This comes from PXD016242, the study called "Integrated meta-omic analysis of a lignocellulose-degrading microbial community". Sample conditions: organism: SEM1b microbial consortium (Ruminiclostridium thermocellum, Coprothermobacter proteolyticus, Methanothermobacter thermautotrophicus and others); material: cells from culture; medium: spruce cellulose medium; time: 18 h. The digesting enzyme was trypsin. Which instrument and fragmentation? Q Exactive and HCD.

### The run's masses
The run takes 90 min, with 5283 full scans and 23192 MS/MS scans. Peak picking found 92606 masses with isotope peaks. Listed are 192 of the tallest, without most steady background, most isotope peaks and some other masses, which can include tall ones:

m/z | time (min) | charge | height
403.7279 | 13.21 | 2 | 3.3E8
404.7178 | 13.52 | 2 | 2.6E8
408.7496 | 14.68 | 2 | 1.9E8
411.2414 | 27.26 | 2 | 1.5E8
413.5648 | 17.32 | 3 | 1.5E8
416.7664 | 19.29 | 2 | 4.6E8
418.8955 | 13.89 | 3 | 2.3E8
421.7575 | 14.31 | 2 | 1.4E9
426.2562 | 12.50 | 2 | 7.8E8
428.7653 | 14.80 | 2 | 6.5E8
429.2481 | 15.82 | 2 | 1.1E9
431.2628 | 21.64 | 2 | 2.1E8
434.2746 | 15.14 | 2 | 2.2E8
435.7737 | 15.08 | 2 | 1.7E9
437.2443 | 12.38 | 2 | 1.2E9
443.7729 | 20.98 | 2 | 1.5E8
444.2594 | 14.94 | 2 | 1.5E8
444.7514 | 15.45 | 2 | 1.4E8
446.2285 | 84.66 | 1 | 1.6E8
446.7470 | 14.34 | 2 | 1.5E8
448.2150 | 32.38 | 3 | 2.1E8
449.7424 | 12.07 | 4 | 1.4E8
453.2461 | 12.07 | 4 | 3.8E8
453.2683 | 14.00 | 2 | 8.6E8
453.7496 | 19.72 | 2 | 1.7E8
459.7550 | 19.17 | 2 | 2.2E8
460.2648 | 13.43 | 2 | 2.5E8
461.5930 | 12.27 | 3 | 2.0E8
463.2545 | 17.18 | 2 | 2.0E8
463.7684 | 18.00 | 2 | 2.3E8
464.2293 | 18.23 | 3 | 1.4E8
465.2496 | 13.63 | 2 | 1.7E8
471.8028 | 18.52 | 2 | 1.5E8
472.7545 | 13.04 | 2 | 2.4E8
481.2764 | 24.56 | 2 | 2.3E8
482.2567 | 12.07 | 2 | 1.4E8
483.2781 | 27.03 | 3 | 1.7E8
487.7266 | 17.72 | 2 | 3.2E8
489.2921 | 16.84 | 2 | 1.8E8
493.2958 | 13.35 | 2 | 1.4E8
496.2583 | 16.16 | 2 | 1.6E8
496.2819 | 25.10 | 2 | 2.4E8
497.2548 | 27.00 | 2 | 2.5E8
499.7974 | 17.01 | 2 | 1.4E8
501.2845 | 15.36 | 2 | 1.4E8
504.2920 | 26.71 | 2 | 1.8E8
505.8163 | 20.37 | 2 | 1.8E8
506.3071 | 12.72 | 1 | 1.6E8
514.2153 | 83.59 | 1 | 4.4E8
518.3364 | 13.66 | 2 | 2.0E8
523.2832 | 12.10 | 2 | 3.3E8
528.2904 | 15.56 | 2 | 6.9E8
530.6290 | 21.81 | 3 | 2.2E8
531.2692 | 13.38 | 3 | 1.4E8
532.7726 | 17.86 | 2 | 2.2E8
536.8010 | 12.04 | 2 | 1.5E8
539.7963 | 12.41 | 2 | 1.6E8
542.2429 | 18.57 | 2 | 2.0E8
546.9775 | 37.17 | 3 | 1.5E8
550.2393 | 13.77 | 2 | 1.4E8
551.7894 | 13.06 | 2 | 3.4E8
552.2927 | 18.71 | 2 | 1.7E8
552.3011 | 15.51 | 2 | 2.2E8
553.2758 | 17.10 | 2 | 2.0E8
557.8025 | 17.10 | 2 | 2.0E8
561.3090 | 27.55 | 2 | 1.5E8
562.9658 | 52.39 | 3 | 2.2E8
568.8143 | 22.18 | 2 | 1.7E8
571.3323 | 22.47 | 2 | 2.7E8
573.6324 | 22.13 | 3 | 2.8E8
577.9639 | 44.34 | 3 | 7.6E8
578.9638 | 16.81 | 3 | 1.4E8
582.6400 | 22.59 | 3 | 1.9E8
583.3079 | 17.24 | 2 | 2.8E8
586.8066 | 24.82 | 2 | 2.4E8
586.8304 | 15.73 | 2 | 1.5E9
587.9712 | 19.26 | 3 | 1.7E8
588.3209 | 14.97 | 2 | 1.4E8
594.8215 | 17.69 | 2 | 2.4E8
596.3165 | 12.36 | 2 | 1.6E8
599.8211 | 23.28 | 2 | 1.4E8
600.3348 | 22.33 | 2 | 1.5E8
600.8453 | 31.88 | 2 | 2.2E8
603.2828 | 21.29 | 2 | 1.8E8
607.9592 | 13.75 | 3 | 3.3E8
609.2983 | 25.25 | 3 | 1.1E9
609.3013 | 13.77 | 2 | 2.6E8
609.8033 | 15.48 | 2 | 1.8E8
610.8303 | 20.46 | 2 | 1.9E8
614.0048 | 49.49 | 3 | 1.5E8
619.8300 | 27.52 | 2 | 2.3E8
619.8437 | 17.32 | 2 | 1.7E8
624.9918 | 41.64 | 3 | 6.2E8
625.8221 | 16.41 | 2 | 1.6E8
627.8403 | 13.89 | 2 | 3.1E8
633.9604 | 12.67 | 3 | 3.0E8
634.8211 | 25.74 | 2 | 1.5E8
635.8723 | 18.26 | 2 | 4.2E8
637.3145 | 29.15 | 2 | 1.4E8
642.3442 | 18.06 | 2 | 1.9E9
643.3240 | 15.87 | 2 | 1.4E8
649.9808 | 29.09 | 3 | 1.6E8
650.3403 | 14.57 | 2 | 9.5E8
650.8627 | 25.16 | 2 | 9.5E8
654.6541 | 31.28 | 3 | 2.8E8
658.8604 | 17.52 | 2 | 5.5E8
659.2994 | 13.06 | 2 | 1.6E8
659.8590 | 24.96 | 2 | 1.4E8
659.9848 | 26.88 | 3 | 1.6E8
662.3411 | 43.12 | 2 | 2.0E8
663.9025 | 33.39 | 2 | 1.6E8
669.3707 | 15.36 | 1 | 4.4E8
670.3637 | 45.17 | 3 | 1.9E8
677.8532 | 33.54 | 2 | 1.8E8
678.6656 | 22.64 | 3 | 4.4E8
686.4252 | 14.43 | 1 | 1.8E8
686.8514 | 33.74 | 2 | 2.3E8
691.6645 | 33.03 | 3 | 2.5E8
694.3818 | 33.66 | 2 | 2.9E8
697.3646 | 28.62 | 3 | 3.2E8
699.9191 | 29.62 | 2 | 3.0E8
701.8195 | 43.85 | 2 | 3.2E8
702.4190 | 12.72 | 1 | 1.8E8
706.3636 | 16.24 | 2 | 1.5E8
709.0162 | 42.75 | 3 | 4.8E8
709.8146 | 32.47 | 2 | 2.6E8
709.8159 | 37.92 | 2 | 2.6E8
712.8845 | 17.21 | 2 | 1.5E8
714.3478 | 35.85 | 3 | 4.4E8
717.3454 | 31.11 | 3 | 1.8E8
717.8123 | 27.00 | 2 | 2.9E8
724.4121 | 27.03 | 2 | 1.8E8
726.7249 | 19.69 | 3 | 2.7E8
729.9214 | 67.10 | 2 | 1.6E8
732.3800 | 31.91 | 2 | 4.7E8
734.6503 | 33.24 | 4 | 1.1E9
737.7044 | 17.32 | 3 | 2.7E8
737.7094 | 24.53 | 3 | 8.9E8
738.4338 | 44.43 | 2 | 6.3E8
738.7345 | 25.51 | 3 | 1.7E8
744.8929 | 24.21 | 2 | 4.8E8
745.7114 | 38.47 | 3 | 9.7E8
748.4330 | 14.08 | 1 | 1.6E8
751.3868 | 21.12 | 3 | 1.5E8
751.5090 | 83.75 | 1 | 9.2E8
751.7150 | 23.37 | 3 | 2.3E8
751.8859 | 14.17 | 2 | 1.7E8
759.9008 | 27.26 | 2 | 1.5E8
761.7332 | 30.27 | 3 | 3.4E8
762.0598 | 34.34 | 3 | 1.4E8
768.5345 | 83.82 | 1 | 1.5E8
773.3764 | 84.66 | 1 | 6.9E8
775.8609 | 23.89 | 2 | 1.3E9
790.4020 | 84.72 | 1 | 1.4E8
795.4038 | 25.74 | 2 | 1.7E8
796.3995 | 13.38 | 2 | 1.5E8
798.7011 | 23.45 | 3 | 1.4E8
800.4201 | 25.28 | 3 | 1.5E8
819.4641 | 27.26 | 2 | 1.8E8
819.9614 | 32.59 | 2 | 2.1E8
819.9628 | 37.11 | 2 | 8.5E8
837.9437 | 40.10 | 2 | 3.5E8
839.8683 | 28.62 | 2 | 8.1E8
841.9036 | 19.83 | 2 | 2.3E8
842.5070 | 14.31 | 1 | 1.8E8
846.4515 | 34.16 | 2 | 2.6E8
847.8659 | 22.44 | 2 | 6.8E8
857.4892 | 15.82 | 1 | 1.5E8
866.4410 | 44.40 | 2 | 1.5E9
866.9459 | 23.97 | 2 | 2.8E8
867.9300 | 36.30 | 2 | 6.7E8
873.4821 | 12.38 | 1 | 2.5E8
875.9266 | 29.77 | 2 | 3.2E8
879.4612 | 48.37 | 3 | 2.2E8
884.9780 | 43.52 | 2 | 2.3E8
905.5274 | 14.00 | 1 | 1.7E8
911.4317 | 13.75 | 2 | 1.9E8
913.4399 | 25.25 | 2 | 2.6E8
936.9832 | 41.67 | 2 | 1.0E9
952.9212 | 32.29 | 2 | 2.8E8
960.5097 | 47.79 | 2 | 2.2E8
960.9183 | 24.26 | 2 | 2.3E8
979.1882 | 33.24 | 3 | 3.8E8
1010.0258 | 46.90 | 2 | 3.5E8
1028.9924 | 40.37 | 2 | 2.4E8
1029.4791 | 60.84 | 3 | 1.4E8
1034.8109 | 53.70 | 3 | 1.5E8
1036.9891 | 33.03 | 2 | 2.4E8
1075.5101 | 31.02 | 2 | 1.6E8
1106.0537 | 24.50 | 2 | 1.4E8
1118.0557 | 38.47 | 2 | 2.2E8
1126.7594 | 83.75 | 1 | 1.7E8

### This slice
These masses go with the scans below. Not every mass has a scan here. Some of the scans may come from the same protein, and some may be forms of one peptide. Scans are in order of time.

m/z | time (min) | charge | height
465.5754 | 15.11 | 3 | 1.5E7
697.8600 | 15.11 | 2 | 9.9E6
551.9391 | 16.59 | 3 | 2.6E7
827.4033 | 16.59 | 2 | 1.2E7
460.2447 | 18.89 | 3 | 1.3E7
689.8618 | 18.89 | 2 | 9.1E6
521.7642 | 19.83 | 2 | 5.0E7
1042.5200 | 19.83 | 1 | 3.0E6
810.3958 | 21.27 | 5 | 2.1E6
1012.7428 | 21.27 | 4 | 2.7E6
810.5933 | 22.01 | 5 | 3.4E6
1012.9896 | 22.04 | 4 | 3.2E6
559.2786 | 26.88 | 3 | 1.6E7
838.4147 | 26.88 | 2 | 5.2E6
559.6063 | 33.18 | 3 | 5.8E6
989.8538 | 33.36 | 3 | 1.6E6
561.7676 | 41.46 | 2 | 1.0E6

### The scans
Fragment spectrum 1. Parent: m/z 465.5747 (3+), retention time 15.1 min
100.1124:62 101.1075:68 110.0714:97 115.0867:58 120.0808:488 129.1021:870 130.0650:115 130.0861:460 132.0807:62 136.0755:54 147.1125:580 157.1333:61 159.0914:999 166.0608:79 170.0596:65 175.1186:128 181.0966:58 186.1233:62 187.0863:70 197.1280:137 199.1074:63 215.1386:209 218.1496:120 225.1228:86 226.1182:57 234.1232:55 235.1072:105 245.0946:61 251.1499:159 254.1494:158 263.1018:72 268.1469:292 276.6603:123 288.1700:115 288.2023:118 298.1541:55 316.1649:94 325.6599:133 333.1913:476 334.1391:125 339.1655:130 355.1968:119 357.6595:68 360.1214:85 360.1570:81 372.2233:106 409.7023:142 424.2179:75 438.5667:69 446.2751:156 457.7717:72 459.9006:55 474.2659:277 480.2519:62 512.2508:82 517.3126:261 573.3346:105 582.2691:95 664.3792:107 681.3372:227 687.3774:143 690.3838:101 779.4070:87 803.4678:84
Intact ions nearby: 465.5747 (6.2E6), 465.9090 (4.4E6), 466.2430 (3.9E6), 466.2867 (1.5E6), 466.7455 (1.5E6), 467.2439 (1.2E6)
Proposed peptide: KKDPM(ox)DFALWK [0.99]
Fragment annotation:
ion	m/z
y1 +K	147.1125
y2 +W	333.1913
y3 +L	446.2751
y4 +A	517.3126
y5 +F	664.3792
y6 +D	779.4070
y8++ +PM(ox)	512.2508
b2++ +KK	129.1021
b3 +D	372.2233
y1-NH3	130.0861
y2-NH3	316.1649
y8-CH4SO++	480.2519
b3-NH3	355.1968
b6-NH3++	357.6595
a1	101.1075
parent-NH3+++	459.9006
DF-CO internal	235.1072
PM(ox) internal	245.0946
DF internal	263.1018
DFA internal	334.1391
DPM(ox) internal	360.1214
immonium F	120.0808
immonium W	159.0914

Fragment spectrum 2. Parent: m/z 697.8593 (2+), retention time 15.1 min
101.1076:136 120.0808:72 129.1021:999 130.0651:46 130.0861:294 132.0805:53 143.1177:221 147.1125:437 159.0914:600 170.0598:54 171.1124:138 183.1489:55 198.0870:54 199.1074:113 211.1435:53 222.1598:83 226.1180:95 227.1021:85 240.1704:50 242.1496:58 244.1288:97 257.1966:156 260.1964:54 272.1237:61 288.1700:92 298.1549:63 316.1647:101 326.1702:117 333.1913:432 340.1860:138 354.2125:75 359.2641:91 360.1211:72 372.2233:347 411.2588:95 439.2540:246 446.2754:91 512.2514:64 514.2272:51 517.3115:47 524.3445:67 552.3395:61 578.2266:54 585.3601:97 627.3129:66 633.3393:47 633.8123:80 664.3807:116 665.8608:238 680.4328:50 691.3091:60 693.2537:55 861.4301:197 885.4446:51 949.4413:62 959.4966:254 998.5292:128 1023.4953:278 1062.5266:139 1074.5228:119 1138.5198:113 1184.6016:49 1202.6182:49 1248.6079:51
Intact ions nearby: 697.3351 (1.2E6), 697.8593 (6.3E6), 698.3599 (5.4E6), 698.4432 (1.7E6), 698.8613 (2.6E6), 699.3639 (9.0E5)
The same neutral mass as scan 1, in a different charge state and at about the same time. Recurring here: that scan's b3, y1, y2, y3, y4, y5 and y8++.
Proposed peptide: KKDPM(ox)DFALWK [0.99]
Fragment annotation:
ion	m/z
y1 +K	147.1125
y2 +W	333.1913
y3 +L	446.2754
y4 +A	517.3115
y5 +F	664.3807
y8 +PM(ox)D	1023.4953
y8++	512.2514
y9 +D	1138.5198
y10++ +K	633.8123
b2 +KK	257.1966
b3 +D	372.2233
b8	949.4413
b9 +L	1062.5266
b10 +W	1248.6079
y1-H2O	129.1021
y1-NH3	130.0861
y2-NH3	316.1647
y8-CH4SO	959.4966
y9-CH4SO	1074.5228
y10-CH4SO	1202.6182
b2-NH3	240.1704
b3-H2O	354.2125
b8-CH4SO	885.4446
b9-CH4SO	998.5292
b10-CH4SO	1184.6016
a1	101.1076
parent-CH4SO++	665.8608
KD internal	244.1288
DPM(ox) internal	360.1211
PM(ox)DFA internal	578.2266
PM(ox)DFAL internal	691.3091
immonium F	120.0808
immonium W	159.0914

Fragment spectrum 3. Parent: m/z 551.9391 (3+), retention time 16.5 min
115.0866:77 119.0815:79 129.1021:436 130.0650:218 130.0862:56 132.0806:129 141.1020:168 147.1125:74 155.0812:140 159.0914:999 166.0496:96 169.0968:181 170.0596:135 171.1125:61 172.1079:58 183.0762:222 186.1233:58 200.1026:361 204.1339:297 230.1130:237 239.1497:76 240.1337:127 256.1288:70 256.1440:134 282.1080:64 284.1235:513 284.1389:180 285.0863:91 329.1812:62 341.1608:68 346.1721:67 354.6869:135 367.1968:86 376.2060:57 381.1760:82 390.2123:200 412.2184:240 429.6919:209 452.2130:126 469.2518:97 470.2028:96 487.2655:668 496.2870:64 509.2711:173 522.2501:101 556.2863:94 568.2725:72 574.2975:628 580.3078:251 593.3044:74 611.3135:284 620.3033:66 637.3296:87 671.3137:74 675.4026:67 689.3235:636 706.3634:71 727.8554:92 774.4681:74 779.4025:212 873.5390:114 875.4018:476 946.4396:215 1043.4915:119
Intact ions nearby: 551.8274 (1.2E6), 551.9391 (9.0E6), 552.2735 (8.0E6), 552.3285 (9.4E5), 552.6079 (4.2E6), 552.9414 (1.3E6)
Proposed peptide: AQKPGEPAWDSPWGK [0.99]
Fragment annotation:
ion	m/z
y1 +K	147.1125
y2 +G	204.1339
y3 +W	390.2123
y4 +P	487.2655
y5 +S	574.2975
y6 +D	689.3235
y7 +W	875.4018
y8 +A	946.4396
y9 +P	1043.4915
y9++	522.2501
y13++	727.8554
b2 +AQ	200.1026
b6	611.3135
b7++ +P	354.6869
b8 +A	779.4025
y1-H2O	129.1021
y1-NH3	130.0862
y2-H2O	186.1233
y4-H2O	469.2518
y5-H2O	556.2863
y6-H2O	671.3137
y7-NH3++	429.6919
b2-NH3	183.0762
b6-H2O	593.3044
b7-NH3++	346.1721
a2	172.1079
PA-CO internal	141.1020
PG internal	155.0812
PA internal	169.0968
PW-CO internal	256.1440
PGE internal	284.1235
PW internal	284.1389
PWG internal	341.1608
PGEP internal	381.1760
KPGE internal	412.2184
PGEPA internal	452.2130
PAWD internal	470.2028
immonium W	159.0914
Another precursor seems to contribute: TQVVSLVASAK, charge 2, m/z 551.83; its peaks: b2 230.1130, b3 329.1812, y7 675.4026, y8 774.4681, y9 873.5390

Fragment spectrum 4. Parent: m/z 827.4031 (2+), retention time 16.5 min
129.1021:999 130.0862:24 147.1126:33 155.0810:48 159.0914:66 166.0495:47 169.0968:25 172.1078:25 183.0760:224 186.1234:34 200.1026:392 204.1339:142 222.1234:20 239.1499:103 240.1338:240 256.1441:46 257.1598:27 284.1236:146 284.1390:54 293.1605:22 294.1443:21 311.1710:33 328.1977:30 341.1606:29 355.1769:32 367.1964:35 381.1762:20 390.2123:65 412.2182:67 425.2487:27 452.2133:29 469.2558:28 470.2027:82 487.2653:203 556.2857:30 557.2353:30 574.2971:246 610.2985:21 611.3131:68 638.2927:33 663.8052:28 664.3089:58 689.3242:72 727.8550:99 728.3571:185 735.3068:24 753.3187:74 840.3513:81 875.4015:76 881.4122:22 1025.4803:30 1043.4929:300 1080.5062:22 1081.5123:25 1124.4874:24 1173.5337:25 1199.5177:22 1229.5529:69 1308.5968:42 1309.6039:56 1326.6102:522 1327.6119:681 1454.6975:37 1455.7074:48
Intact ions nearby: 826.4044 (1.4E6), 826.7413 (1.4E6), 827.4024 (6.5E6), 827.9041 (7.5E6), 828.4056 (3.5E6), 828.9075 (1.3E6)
The same neutral mass as scan 3, in a different charge state and at about the same time. The peaks in common include that scan's y2, y3, y4, y5, y6, y7, y9 and y13++.
Proposed peptide: AQKPGEPAWDSPWGK [0.99]
Fragment annotation:
ion	m/z
y1 +K	147.1126
y2 +G	204.1339
y3 +W	390.2123
y4 +P	487.2653
y5 +S	574.2971
y6 +D	689.3242
y7 +W	875.4015
y9 +PA	1043.4929
y11 +GE	1229.5529
y12 +P	1326.6102
y12++	663.8052
y13 +K	1454.6975
y13++	727.8550
b2 +AQ	200.1026
b3 +K	328.1977
b4 +P	425.2487
b6 +GE	611.3131
b10	1080.5062
y1-H2O	129.1021
y1-NH3	130.0862
y2-H2O	186.1234
y4-H2O	469.2558
y5-H2O	556.2857
y9-H2O	1025.4803
y12-H2O	1308.5968
b2-NH3	183.0760
b3-NH3	311.1710
a2	172.1078
PG internal	155.0810
PA internal	169.0968
PW-CO internal	256.1441
QK internal	257.1598
PGE internal	284.1236
PW internal	284.1390
PWG internal	341.1606
PAW internal	355.1769
PGEP internal	381.1762
KPGE internal	412.2182
PGEPA internal	452.2133
PAWD internal	470.2027
PAWDS internal	557.2353
PGEPAW internal	638.2927
immonium W	159.0914
b10 13C	1081.5123
y12-H2O 13C	1309.6039
y12 13C	1327.6119
y13 13C	1455.7074

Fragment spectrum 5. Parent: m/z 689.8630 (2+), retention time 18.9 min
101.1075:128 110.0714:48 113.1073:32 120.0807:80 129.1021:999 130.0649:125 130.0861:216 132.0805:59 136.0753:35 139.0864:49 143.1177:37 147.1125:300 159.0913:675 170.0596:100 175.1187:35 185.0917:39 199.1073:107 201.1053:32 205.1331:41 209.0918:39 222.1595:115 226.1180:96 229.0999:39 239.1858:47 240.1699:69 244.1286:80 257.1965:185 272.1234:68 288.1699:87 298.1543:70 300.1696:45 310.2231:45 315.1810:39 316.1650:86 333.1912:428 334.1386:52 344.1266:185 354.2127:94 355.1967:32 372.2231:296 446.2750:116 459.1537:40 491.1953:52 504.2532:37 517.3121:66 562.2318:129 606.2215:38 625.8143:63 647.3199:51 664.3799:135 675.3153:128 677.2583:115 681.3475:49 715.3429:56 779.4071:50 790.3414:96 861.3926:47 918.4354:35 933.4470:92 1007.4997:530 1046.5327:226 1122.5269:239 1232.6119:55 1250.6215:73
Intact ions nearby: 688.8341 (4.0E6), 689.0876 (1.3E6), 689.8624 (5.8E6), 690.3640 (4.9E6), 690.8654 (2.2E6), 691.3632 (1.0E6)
Compared with scan 1, this peptide measures about 15.99 Da lighter. Recurring here: scan 1's b3, y1, y2, y3, y4, y5 and y6. Shifted by that mass, divided by the ion's charge: that scan's y8++ to 504.2532.
Proposed peptide: KKDPMDFALWK [0.99]
Fragment annotation:
ion	m/z
y1 +K	147.1125
y2 +W	333.1912
y3 +L	446.2750
y4 +A	517.3121
y5 +F	664.3799
y6 +D	779.4071
y8 +PM	1007.4997
y8++	504.2532
y9 +D	1122.5269
y10 +K	1250.6215
y10++	625.8143
b2 +KK	257.1965
b3 +D	372.2231
b6 +PMD	715.3429
b8 +FA	933.4470
b9 +L	1046.5327
b10 +W	1232.6119
y1-H2O	129.1021
y1-NH3	130.0861
y2-H2O	315.1810
y2-NH3	316.1650
b2-H2O	239.1858
b2-NH3	240.1699
b3-H2O	354.2127
b3-NH3	355.1967
a1	101.1075
parent-NH3++	681.3475
PM-CO internal	201.1053
PM internal	229.0999
KD internal	244.1286
LW internal	300.1696
DFA internal	334.1386
DPM internal	344.1266
DPMD internal	459.1537
PMDF internal	491.1953
PMDFA internal	562.2318
PMDFAL internal	675.3153
immonium F	120.0807
immonium W	159.0913

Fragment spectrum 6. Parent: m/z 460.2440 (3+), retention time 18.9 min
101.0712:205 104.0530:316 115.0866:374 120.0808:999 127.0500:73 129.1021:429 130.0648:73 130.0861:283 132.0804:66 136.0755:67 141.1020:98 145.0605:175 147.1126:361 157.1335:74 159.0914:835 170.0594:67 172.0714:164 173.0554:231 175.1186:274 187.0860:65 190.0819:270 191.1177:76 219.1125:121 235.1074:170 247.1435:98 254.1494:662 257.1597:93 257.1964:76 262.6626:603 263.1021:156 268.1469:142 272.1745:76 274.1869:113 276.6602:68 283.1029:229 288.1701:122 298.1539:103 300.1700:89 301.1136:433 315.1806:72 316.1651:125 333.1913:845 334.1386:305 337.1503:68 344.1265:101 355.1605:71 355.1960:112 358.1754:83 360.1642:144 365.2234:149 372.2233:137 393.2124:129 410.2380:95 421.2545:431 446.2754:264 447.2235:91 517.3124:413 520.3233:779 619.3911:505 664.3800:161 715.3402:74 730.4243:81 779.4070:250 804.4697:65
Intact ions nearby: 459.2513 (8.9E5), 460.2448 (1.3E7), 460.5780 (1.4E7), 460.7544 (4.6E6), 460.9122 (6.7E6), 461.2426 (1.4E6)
Same neutral mass as scan 5, at another charge and at about the same time. Shared peaks include that scan's b3, b6, y1, y2, y3, y4, y5 and y6.
Proposed peptide: KKDPMDFALWK [0.99]
Fragment annotation:
ion	m/z
y1 +K	147.1126
y2 +W	333.1913
y3 +L	446.2754
y4 +A	517.3124
y5 +F	664.3800
y6 +D	779.4070
b2 +KK	257.1964
b2++	129.1021
b3 +D	372.2233
b6 +PMD	715.3402
b6++	358.1754
y1-NH3	130.0861
y2-H2O	315.1806
y2-NH3	316.1651
b3-NH3	355.1960
FA-CO internal	191.1177
FA internal	219.1125
DF-CO internal	235.1074
DF internal	263.1021
LW-CO internal	272.1745
LW internal	300.1700
DFA internal	334.1386
DPM internal	344.1265
DFAL internal	447.2235
immonium M	104.0530
immonium F	120.0808
immonium W	159.0914

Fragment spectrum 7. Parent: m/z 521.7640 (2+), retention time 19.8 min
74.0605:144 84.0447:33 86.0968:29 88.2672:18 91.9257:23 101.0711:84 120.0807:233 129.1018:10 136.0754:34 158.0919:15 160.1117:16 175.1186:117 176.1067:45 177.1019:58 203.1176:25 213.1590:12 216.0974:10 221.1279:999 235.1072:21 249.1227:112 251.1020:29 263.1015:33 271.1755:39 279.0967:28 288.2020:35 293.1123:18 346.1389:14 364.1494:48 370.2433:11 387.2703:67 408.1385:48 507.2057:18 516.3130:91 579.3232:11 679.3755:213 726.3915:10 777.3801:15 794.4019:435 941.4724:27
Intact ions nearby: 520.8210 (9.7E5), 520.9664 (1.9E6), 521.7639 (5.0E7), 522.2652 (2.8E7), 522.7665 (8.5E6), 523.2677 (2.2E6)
Proposed peptide: TFDYEVIR [0.99]
Fragment annotation:
ion	m/z
y1 +R	175.1186
y2 +I	288.2020
y3 +V	387.2703
y4 +E	516.3130
y5 +Y	679.3755
y6 +D	794.4019
y7 +F	941.4724
b2 +TF	249.1227
b3 +D	364.1494
y1-NH3	158.0919
y2-NH3	271.1755
y3-NH3	370.2433
y6-NH3	777.3801
b3-H2O	346.1389
a1	74.0605
a2	221.1279
VI internal	213.1590
FD-CO internal	235.1072
DY-CO internal	251.1020
FD internal	263.1015
DY internal	279.0967
YE internal	293.1123
DYE internal	408.1385
DYEV internal	507.2057
immonium E-H2O	84.0447
immonium L/I	86.0968
immonium F	120.0807
immonium Y	136.0754

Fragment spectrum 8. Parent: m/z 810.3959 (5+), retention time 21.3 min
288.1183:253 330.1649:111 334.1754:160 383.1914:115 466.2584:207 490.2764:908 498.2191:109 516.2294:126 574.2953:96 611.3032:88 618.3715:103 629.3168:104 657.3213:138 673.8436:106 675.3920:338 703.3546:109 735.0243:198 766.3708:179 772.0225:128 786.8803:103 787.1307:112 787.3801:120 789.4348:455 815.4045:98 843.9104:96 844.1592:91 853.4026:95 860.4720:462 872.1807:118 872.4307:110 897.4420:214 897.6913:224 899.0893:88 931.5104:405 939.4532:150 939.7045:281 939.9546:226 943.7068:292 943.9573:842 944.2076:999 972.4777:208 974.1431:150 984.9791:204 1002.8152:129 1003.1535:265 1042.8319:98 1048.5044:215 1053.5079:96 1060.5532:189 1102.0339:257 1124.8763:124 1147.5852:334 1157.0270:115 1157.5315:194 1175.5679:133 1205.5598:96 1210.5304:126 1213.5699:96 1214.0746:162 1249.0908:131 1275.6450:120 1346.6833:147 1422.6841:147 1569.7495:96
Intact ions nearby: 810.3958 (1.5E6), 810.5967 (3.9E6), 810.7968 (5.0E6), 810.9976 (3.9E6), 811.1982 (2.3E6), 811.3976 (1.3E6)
Proposed peptide: YLGETIDIHSGGQDLVFPHHENEIAQSEAANGKPFAR [0.99]
Fragment annotation:
ion	m/z
y4	490.2764
y5 +K	618.3715
y6 +G	675.3920
y7 +N	789.4348
y8 +A	860.4720
y9 +A	931.5104
y9++	466.2584
y10 +E	1060.5532
y11 +S	1147.5852
y11++	574.2953
y12 +Q	1275.6450
y13 +A	1346.6833
y13++	673.8436
y17+++	611.3032
y18++ +H	984.9791
y19++ +H	1053.5079
y20++ +P	1102.0339
y20+++	735.0243
y21++ +F	1175.5679
y28+++	1002.8152
y29+++ +H	1048.5044
b3 +YLG	334.1754
y12-H2O++	629.3168
y26-H2O++	1422.6841
GET internal	288.1183
TID internal	330.1649
y28+++ 13C	1003.1535

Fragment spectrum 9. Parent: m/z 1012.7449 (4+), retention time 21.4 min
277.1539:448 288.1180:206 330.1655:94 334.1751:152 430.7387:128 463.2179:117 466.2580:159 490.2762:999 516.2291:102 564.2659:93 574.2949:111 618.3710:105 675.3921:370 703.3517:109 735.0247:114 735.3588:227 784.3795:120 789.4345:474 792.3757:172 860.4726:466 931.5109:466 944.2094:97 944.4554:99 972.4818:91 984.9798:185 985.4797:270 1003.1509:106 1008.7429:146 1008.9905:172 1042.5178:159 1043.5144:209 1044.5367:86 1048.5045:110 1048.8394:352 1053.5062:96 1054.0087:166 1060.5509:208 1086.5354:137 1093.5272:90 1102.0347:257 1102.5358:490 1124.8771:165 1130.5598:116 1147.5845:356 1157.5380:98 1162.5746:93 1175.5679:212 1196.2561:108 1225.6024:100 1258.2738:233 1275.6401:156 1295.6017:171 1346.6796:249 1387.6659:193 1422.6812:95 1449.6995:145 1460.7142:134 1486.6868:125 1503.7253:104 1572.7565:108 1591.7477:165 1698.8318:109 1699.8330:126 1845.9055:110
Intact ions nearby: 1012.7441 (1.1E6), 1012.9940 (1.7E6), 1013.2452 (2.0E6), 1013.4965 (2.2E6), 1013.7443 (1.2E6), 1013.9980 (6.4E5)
The same neutral mass as scan 8, in a different charge state and at about the same time. Recurring here: scan 8's y12, y13, y18++, y19++, y20++, y20+++, y21++ and y29+++.
Proposed peptide: YLGETIDIHSGGQDLVFPHHENEIAQSEAANGKPFAR [0.99]
Fragment annotation:
ion	m/z
y4	490.2762
y5 +K	618.3710
y6 +G	675.3921
y7 +N	789.4345
y8 +A	860.4726
y8++	430.7387
y9 +A	931.5109
y9++	466.2580
y10 +E	1060.5509
y11 +S	1147.5845
y11++	574.2949
y12 +Q	1275.6401
y13 +A	1346.6796
y18++	984.9798
y19++ +H	1053.5062
y20++ +P	1102.0347
y20+++	735.0247
y21++ +F	1175.5679
y28++	1503.7253
y29+++ +H	1048.5045
b2 +YL	277.1539
b3 +G	334.1751
b4 +E	463.2179
b5 +T	564.2659
b7 +ID	792.3757
b9 +IH	1042.5178
b14	1486.6868
b16 +LV	1698.8318
b17 +F	1845.9055
y11-NH3	1130.5598
y20-NH3++	1093.5272
y26-H2O++	1422.6812
GET internal	288.1180
TID internal	330.1655
y20+++ 13C	735.3588
y18++ 13C	985.4797
y29+++ 13C	1048.8394
y19++ 13C	1054.0087
y20++ 13C	1102.5358
b16 13C	1699.8330

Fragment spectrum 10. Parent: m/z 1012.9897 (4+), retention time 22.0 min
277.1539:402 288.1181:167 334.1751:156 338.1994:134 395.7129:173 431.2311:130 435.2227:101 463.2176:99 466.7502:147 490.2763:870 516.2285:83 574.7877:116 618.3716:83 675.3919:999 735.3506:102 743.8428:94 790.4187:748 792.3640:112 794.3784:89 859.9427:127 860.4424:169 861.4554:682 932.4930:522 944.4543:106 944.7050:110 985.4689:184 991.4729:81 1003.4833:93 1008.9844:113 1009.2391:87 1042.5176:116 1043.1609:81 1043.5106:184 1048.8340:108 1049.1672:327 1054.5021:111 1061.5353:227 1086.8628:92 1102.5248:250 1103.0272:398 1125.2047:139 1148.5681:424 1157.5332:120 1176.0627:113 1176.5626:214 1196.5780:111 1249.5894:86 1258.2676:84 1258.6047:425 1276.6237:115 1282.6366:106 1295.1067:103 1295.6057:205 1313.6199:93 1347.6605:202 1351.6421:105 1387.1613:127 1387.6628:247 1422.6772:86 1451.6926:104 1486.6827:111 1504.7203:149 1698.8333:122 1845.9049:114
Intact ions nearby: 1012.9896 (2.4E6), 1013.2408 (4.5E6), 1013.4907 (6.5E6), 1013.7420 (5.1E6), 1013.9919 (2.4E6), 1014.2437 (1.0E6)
Against scan 9, the neutral mass is about 0.98 Da heavier. Shared peaks include scan 9's b4, b9, b14, b16, b17, y4, y5 and y6. Shifted by that mass, divided by the ion's charge: scan 9's y7 to 790.4187, y8 to 861.4554, y8++ to 431.2311, y9 to 932.4930, y9++ to 466.7502.
Proposed peptide: YLGETIDIHSGGQDLVFPHHENEIAQSEAAN(deam)GKPFAR [0.99]
Fragment annotation:
ion	m/z
y4	490.2763
y5 +K	618.3716
y6 +G	675.3919
y6++	338.1994
y7 +N(deam)	790.4187
y7++	395.7129
y8 +A	861.4554
y8++	431.2311
y9 +A	932.4930
y9++	466.7502
y10 +E	1061.5353
y11 +S	1148.5681
y11++	574.7877
y12 +Q	1276.6237
y13 +A	1347.6605
y18++	985.4689
y20++ +PH	1102.5248
y20+++	735.3506
y21++ +F	1176.0627
y29+++	1048.8340
y35+++	1258.2676
b2 +YL	277.1539
b3 +G	334.1751
b4 +E	463.2176
b9	1042.5176
b14	1486.6827
b14++	743.8428
b16 +LV	1698.8333
b17 +F	1845.9049
b23++	1295.1067
b24++ +I	1351.6421
b25++ +A	1387.1613
y12-H2O	1258.6047
y27-H2O++	1451.6926
a4	435.2227
GET internal	288.1181
y29+++ 13C	1049.1672
y20++ 13C	1103.0272
y21++ 13C	1176.5626
b23++ 13C	1295.6057
b25++ 13C	1387.6628

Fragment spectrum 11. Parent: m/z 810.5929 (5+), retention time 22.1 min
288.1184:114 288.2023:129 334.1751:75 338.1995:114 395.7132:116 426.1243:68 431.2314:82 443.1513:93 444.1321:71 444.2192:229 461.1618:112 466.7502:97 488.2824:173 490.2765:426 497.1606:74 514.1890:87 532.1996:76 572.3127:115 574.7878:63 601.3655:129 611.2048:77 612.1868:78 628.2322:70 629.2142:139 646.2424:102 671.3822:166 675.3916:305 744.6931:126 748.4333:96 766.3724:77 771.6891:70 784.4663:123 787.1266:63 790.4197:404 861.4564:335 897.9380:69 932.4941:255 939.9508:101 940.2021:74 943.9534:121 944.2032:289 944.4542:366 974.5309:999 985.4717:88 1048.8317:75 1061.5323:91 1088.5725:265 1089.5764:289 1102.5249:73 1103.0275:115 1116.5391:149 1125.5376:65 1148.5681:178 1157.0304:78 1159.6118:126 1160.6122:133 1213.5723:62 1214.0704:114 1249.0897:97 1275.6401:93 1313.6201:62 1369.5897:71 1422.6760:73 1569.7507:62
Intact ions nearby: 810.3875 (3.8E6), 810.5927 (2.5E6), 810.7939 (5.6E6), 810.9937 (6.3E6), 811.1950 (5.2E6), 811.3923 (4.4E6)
The same neutral mass as scan 10, in a different charge state and at about the same time. Recurring here: that scan's y9, y9++, y10, y11, y11++, y18++, y20++ and y29+++.
Proposed peptide: YLGETIDIHSGGQDLVFPHHENEIAQSEAAN(deam)GKPFAR [0.90]
Fragment annotation:
ion	m/z
y4	490.2765
y6 +GK	675.3916
y6++	338.1995
y7 +N(deam)	790.4197
y7++	395.7132
y8 +A	861.4564
y8++	431.2314
y9 +A	932.4941
y9++	466.7502
y10 +E	1061.5323
y11 +S	1148.5681
y11++	574.7878
y18++	985.4717
y20++ +PH	1102.5249
y29+++	1048.8317
b3 +YLG	334.1751
GET internal	288.1184
y20++ 13C	1103.0275

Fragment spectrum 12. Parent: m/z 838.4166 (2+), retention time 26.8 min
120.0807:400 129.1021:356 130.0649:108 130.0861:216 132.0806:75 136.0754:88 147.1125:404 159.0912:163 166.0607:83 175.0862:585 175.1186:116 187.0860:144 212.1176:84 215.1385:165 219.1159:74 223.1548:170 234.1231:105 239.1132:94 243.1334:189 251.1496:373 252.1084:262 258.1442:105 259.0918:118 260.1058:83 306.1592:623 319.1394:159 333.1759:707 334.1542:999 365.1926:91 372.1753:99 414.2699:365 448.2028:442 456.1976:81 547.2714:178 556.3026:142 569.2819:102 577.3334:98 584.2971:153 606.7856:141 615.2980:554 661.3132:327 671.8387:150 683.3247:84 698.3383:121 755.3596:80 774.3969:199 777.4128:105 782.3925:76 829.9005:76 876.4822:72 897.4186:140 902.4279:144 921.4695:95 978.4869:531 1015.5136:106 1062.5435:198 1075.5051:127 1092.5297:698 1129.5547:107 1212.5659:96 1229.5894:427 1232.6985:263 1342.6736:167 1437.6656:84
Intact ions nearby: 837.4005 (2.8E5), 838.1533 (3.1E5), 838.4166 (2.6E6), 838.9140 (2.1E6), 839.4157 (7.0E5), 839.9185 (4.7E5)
Proposed peptide: FWLHNGFINVDGEK [0.99]
Fragment annotation:
ion	m/z
y1 +K	147.1125
y3 +GE	333.1759
y4 +D	448.2028
y5 +V	547.2714
y6 +N	661.3132
y7 +I	774.3969
y8 +F	921.4695
y9 +G	978.4869
y10 +N	1092.5297
y11 +H	1229.5894
y11++	615.2980
y12 +L	1342.6736
y12++	671.8387
b2 +FW	334.1542
b4 +LH	584.2971
b5 +N	698.3383
b6 +G	755.3596
b7 +F	902.4279
b8 +I	1015.5136
b9 +N	1129.5547
y1-H2O	129.1021
y1-NH3	130.0861
y2-H2O	258.1442
y10-NH3	1075.5051
y11-NH3	1212.5659
y11-NH3++	606.7856
a2	306.1592
a4	556.3026
parent-NH3++	829.9005
LH-CO internal	223.1548
LH internal	251.1496
HN internal	252.1084
NGF internal	319.1394
LHN internal	365.1926
HNGF internal	456.1976
immonium F	120.0807
immonium W	159.0912

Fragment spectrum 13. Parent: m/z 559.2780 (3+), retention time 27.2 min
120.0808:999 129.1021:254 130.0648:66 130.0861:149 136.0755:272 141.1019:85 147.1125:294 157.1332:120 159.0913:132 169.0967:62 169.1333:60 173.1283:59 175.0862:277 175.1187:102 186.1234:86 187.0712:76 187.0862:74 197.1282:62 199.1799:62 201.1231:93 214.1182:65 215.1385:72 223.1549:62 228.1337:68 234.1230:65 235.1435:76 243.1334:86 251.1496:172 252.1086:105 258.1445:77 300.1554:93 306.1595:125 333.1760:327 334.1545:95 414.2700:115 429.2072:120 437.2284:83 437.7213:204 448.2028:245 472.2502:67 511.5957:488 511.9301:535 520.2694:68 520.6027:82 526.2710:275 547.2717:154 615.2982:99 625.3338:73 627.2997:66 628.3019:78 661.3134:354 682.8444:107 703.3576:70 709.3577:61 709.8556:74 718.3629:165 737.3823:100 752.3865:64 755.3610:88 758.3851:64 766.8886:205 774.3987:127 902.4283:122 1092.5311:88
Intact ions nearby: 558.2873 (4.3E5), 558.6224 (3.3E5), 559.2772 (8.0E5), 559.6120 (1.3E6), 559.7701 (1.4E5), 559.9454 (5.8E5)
The same neutral mass as scan 12, at another charge and at about the same time. The peaks in common include that scan's y1, y3, y4, y5, y6, y7, y10 and y11++.
Proposed peptide: FWLHNGFINVDGEK [0.99]
Fragment annotation:
ion	m/z
y1 +K	147.1125
y3 +GE	333.1760
y4 +D	448.2028
y5 +V	547.2717
y6 +N	661.3134
y7 +I	774.3987
y10 +NGF	1092.5311
y11++ +H	615.2982
b2 +FW	334.1545
b6	755.3610
b7 +F	902.4283
y1-H2O	129.1021
y1-NH3	130.0861
y2-H2O	258.1445
a2	306.1595
WLH internal	437.2284
immonium F	120.0808
immonium W	159.0913

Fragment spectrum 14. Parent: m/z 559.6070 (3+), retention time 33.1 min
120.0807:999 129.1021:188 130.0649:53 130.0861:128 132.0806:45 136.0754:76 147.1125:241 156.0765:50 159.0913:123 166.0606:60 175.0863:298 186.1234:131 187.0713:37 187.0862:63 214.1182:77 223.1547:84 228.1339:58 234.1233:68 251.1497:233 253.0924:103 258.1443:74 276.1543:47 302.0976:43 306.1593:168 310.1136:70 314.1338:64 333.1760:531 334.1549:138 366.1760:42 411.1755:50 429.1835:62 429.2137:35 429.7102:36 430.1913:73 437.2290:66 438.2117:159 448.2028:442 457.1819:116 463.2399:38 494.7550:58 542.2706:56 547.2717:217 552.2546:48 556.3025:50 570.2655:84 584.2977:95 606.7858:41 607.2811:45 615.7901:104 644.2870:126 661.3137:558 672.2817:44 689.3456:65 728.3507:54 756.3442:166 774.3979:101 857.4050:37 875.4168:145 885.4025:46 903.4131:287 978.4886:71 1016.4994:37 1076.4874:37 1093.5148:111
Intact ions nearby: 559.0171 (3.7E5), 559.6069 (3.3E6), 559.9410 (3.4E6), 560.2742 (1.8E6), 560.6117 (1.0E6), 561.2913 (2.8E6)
Relative to scan 12, the neutral mass is about 0.98 Da heavier. Recurring here: that scan's b4, y1, y3, y4, y5, y6, y7 and y9. Shifted by that mass, divided by the ion's charge: scan 12's b6 to 756.3442, b7 to 903.4131, b8 to 1016.4994, y10 to 1093.5148, y11++ to 615.7901.
Proposed peptide: FWLHN(deam)GFINVDGEK [0.99]
Fragment annotation:
ion	m/z
y1 +K	147.1125
y2 +E	276.1543
y3 +G	333.1760
y4 +D	448.2028
y5 +V	547.2717
y6 +N	661.3137
y7 +I	774.3979
y9 +GF	978.4886
y10 +N(deam)	1093.5148
y11++ +H	615.7901
b2 +FW	334.1549
b4 +LH	584.2977
b6 +N(deam)G	756.3442
b7 +F	903.4131
b8 +I	1016.4994
y1-H2O	129.1021
y1-NH3	130.0861
y2-H2O	258.1443
y4-H2O	430.1913
y6-NH3	644.2870
y10-NH3	1076.4874
y11-NH3++	607.2811
b7-H2O	885.4025
a2	306.1593
a4	556.3025
a6	728.3507
a7	875.4168
NV-CO internal	186.1234
GE internal	187.0713
NV internal	214.1182
LH-CO internal	223.1547
IN internal	228.1339
LH internal	251.1497
HN(deam) internal	253.0924
DGE internal	302.0976
HN(deam)G internal	310.1136
LHN(deam) internal	366.1760
WLH internal	437.2290
HN(deam)GF internal	457.1819
WLHN(deam) internal	552.2546
immonium F	120.0807
immonium W	159.0913

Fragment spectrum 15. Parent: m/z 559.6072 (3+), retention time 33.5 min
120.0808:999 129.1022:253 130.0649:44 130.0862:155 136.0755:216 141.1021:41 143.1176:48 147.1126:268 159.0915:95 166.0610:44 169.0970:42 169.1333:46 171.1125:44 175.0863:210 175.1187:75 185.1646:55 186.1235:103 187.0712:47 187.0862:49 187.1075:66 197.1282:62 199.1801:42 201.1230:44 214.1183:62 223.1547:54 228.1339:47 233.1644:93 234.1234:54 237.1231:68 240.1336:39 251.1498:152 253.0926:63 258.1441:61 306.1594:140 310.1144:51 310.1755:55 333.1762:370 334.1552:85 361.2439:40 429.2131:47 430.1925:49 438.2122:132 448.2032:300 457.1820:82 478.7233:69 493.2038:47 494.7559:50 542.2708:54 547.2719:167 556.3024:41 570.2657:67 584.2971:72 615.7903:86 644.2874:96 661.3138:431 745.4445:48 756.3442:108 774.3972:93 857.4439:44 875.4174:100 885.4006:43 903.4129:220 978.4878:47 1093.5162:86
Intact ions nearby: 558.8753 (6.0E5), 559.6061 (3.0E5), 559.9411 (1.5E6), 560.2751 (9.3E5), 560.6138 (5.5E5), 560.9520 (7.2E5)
The same precursor as scan 14 and at about the same time. Recurring here: that scan's y3, y4, y5, y6, y7, y9, y10 and y11++.
Proposed peptide: FWLHN(deam)GFINVDGEK [0.99]
Fragment annotation:
ion	m/z
y1 +K	147.1126
y3 +GE	333.1762
y4 +D	448.2032
y5 +V	547.2719
y6 +N	661.3138
y7 +I	774.3972
y9 +GF	978.4878
y10 +N(deam)	1093.5162
y11++ +H	615.7903
b2 +FW	334.1552
b4 +LH	584.2971
b6 +N(deam)G	756.3442
b7 +F	903.4129
y1-H2O	129.1022
y1-NH3	130.0862
y2-H2O	258.1441
y4-H2O	430.1925
y6-NH3	644.2874
b7-H2O	885.4006
a2	306.1594
a4	556.3024
a7	875.4174
NV-CO internal	186.1235
GE internal	187.0712
NV internal	214.1183
LH-CO internal	223.1547
IN internal	228.1339
LH internal	251.1498
HN(deam) internal	253.0926
HN(deam)G internal	310.1144
HN(deam)GF internal	457.1820
immonium F	120.0808
immonium W	159.0915

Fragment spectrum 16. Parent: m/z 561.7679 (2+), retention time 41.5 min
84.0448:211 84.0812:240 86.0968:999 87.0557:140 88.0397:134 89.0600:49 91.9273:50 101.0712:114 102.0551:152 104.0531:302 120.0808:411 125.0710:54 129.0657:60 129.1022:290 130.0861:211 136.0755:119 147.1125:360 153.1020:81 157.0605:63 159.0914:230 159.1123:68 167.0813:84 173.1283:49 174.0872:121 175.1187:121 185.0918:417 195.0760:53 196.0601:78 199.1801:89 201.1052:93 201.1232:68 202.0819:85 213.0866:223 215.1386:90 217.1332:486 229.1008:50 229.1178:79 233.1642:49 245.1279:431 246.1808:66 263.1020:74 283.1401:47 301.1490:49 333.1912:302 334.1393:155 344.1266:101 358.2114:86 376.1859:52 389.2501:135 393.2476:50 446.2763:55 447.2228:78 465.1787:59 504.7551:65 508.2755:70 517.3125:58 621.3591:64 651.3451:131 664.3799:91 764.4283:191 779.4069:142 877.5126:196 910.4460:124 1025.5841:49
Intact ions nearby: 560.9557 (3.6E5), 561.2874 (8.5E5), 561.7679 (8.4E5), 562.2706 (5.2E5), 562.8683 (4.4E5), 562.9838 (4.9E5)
Relative to scan 6, the neutral mass is about 256.19 Da lighter. Recurring here: scan 6's y1, y2, y3, y4, y5 and y6.
Proposed peptide: DPMDFALWK [0.99]
Fragment annotation:
ion	m/z
y1 +K	147.1125
y2 +W	333.1912
y3 +L	446.2763
y4 +A	517.3125
y5 +F	664.3799
y6 +D	779.4069
y7 +M	910.4460
b2 +DP	213.0866
b3 +M	344.1266
y1-H2O	129.1022
y1-NH3	130.0861
b2-H2O	195.0760
a1	88.0397
a2	185.0918
PM-CO internal	201.1052
PM internal	229.1008
DF internal	263.1020
DFA internal	334.1393
DFAL internal	447.2228
MDFA internal	465.1787
immonium K-NH3	84.0812
immonium L/I	86.0968
immonium M	104.0531
immonium F	120.0808
immonium W	159.0914
Another precursor seems to contribute: NSVELQEM(ox)LLDFVK, charge 3, m/z 560.95; its peaks: b2 202.0819, y2 246.1808, b3 301.1490, y3 393.2476, y4 508.2755, y5 621.3591

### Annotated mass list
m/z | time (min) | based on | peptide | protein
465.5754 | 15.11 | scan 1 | KKDPM(ox)DFALWK | cysS
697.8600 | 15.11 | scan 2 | KKDPM(ox)DFALWK | cysS
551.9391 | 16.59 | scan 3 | AQKPGEPAWDSPWGK | cysS
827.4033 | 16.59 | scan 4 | AQKPGEPAWDSPWGK | cysS
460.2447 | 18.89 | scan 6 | KKDPMDFALWK | cysS
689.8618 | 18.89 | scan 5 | KKDPMDFALWK | cysS
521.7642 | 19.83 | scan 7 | TFDYEVIR | cysS
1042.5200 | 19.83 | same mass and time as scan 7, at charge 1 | TFDYEVIR | cysS
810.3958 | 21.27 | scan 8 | YLGETIDIHSGGQDLVFPHHENEIAQSEAANGKPFAR | cysS
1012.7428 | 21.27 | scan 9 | YLGETIDIHSGGQDLVFPHHENEIAQSEAANGKPFAR | cysS
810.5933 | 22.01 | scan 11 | YLGETIDIHSGGQDLVFPHHENEIAQSEAAN(deam)GKPFAR | cysS
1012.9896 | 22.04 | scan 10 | YLGETIDIHSGGQDLVFPHHENEIAQSEAAN(deam)GKPFAR | cysS
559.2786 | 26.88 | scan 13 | FWLHNGFINVDGEK | cysS
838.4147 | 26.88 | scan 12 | FWLHNGFINVDGEK | cysS
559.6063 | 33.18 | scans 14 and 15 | FWLHN(deam)GFINVDGEK | cysS
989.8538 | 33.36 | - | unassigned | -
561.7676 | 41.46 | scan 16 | DPMDFALWK | cysS

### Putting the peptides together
- Scans 1, 2, 3, 4, 5, 6, 7, 8, 9, 10, 11, 12, 13, 14, 15 and 16: 6 peptides of Cysteine--tRNA ligase (cysS, A3DH43, Acetivibrio thermocellus). These scans cover residues 173-198, 214-264 and 281-288 of its 468 residues.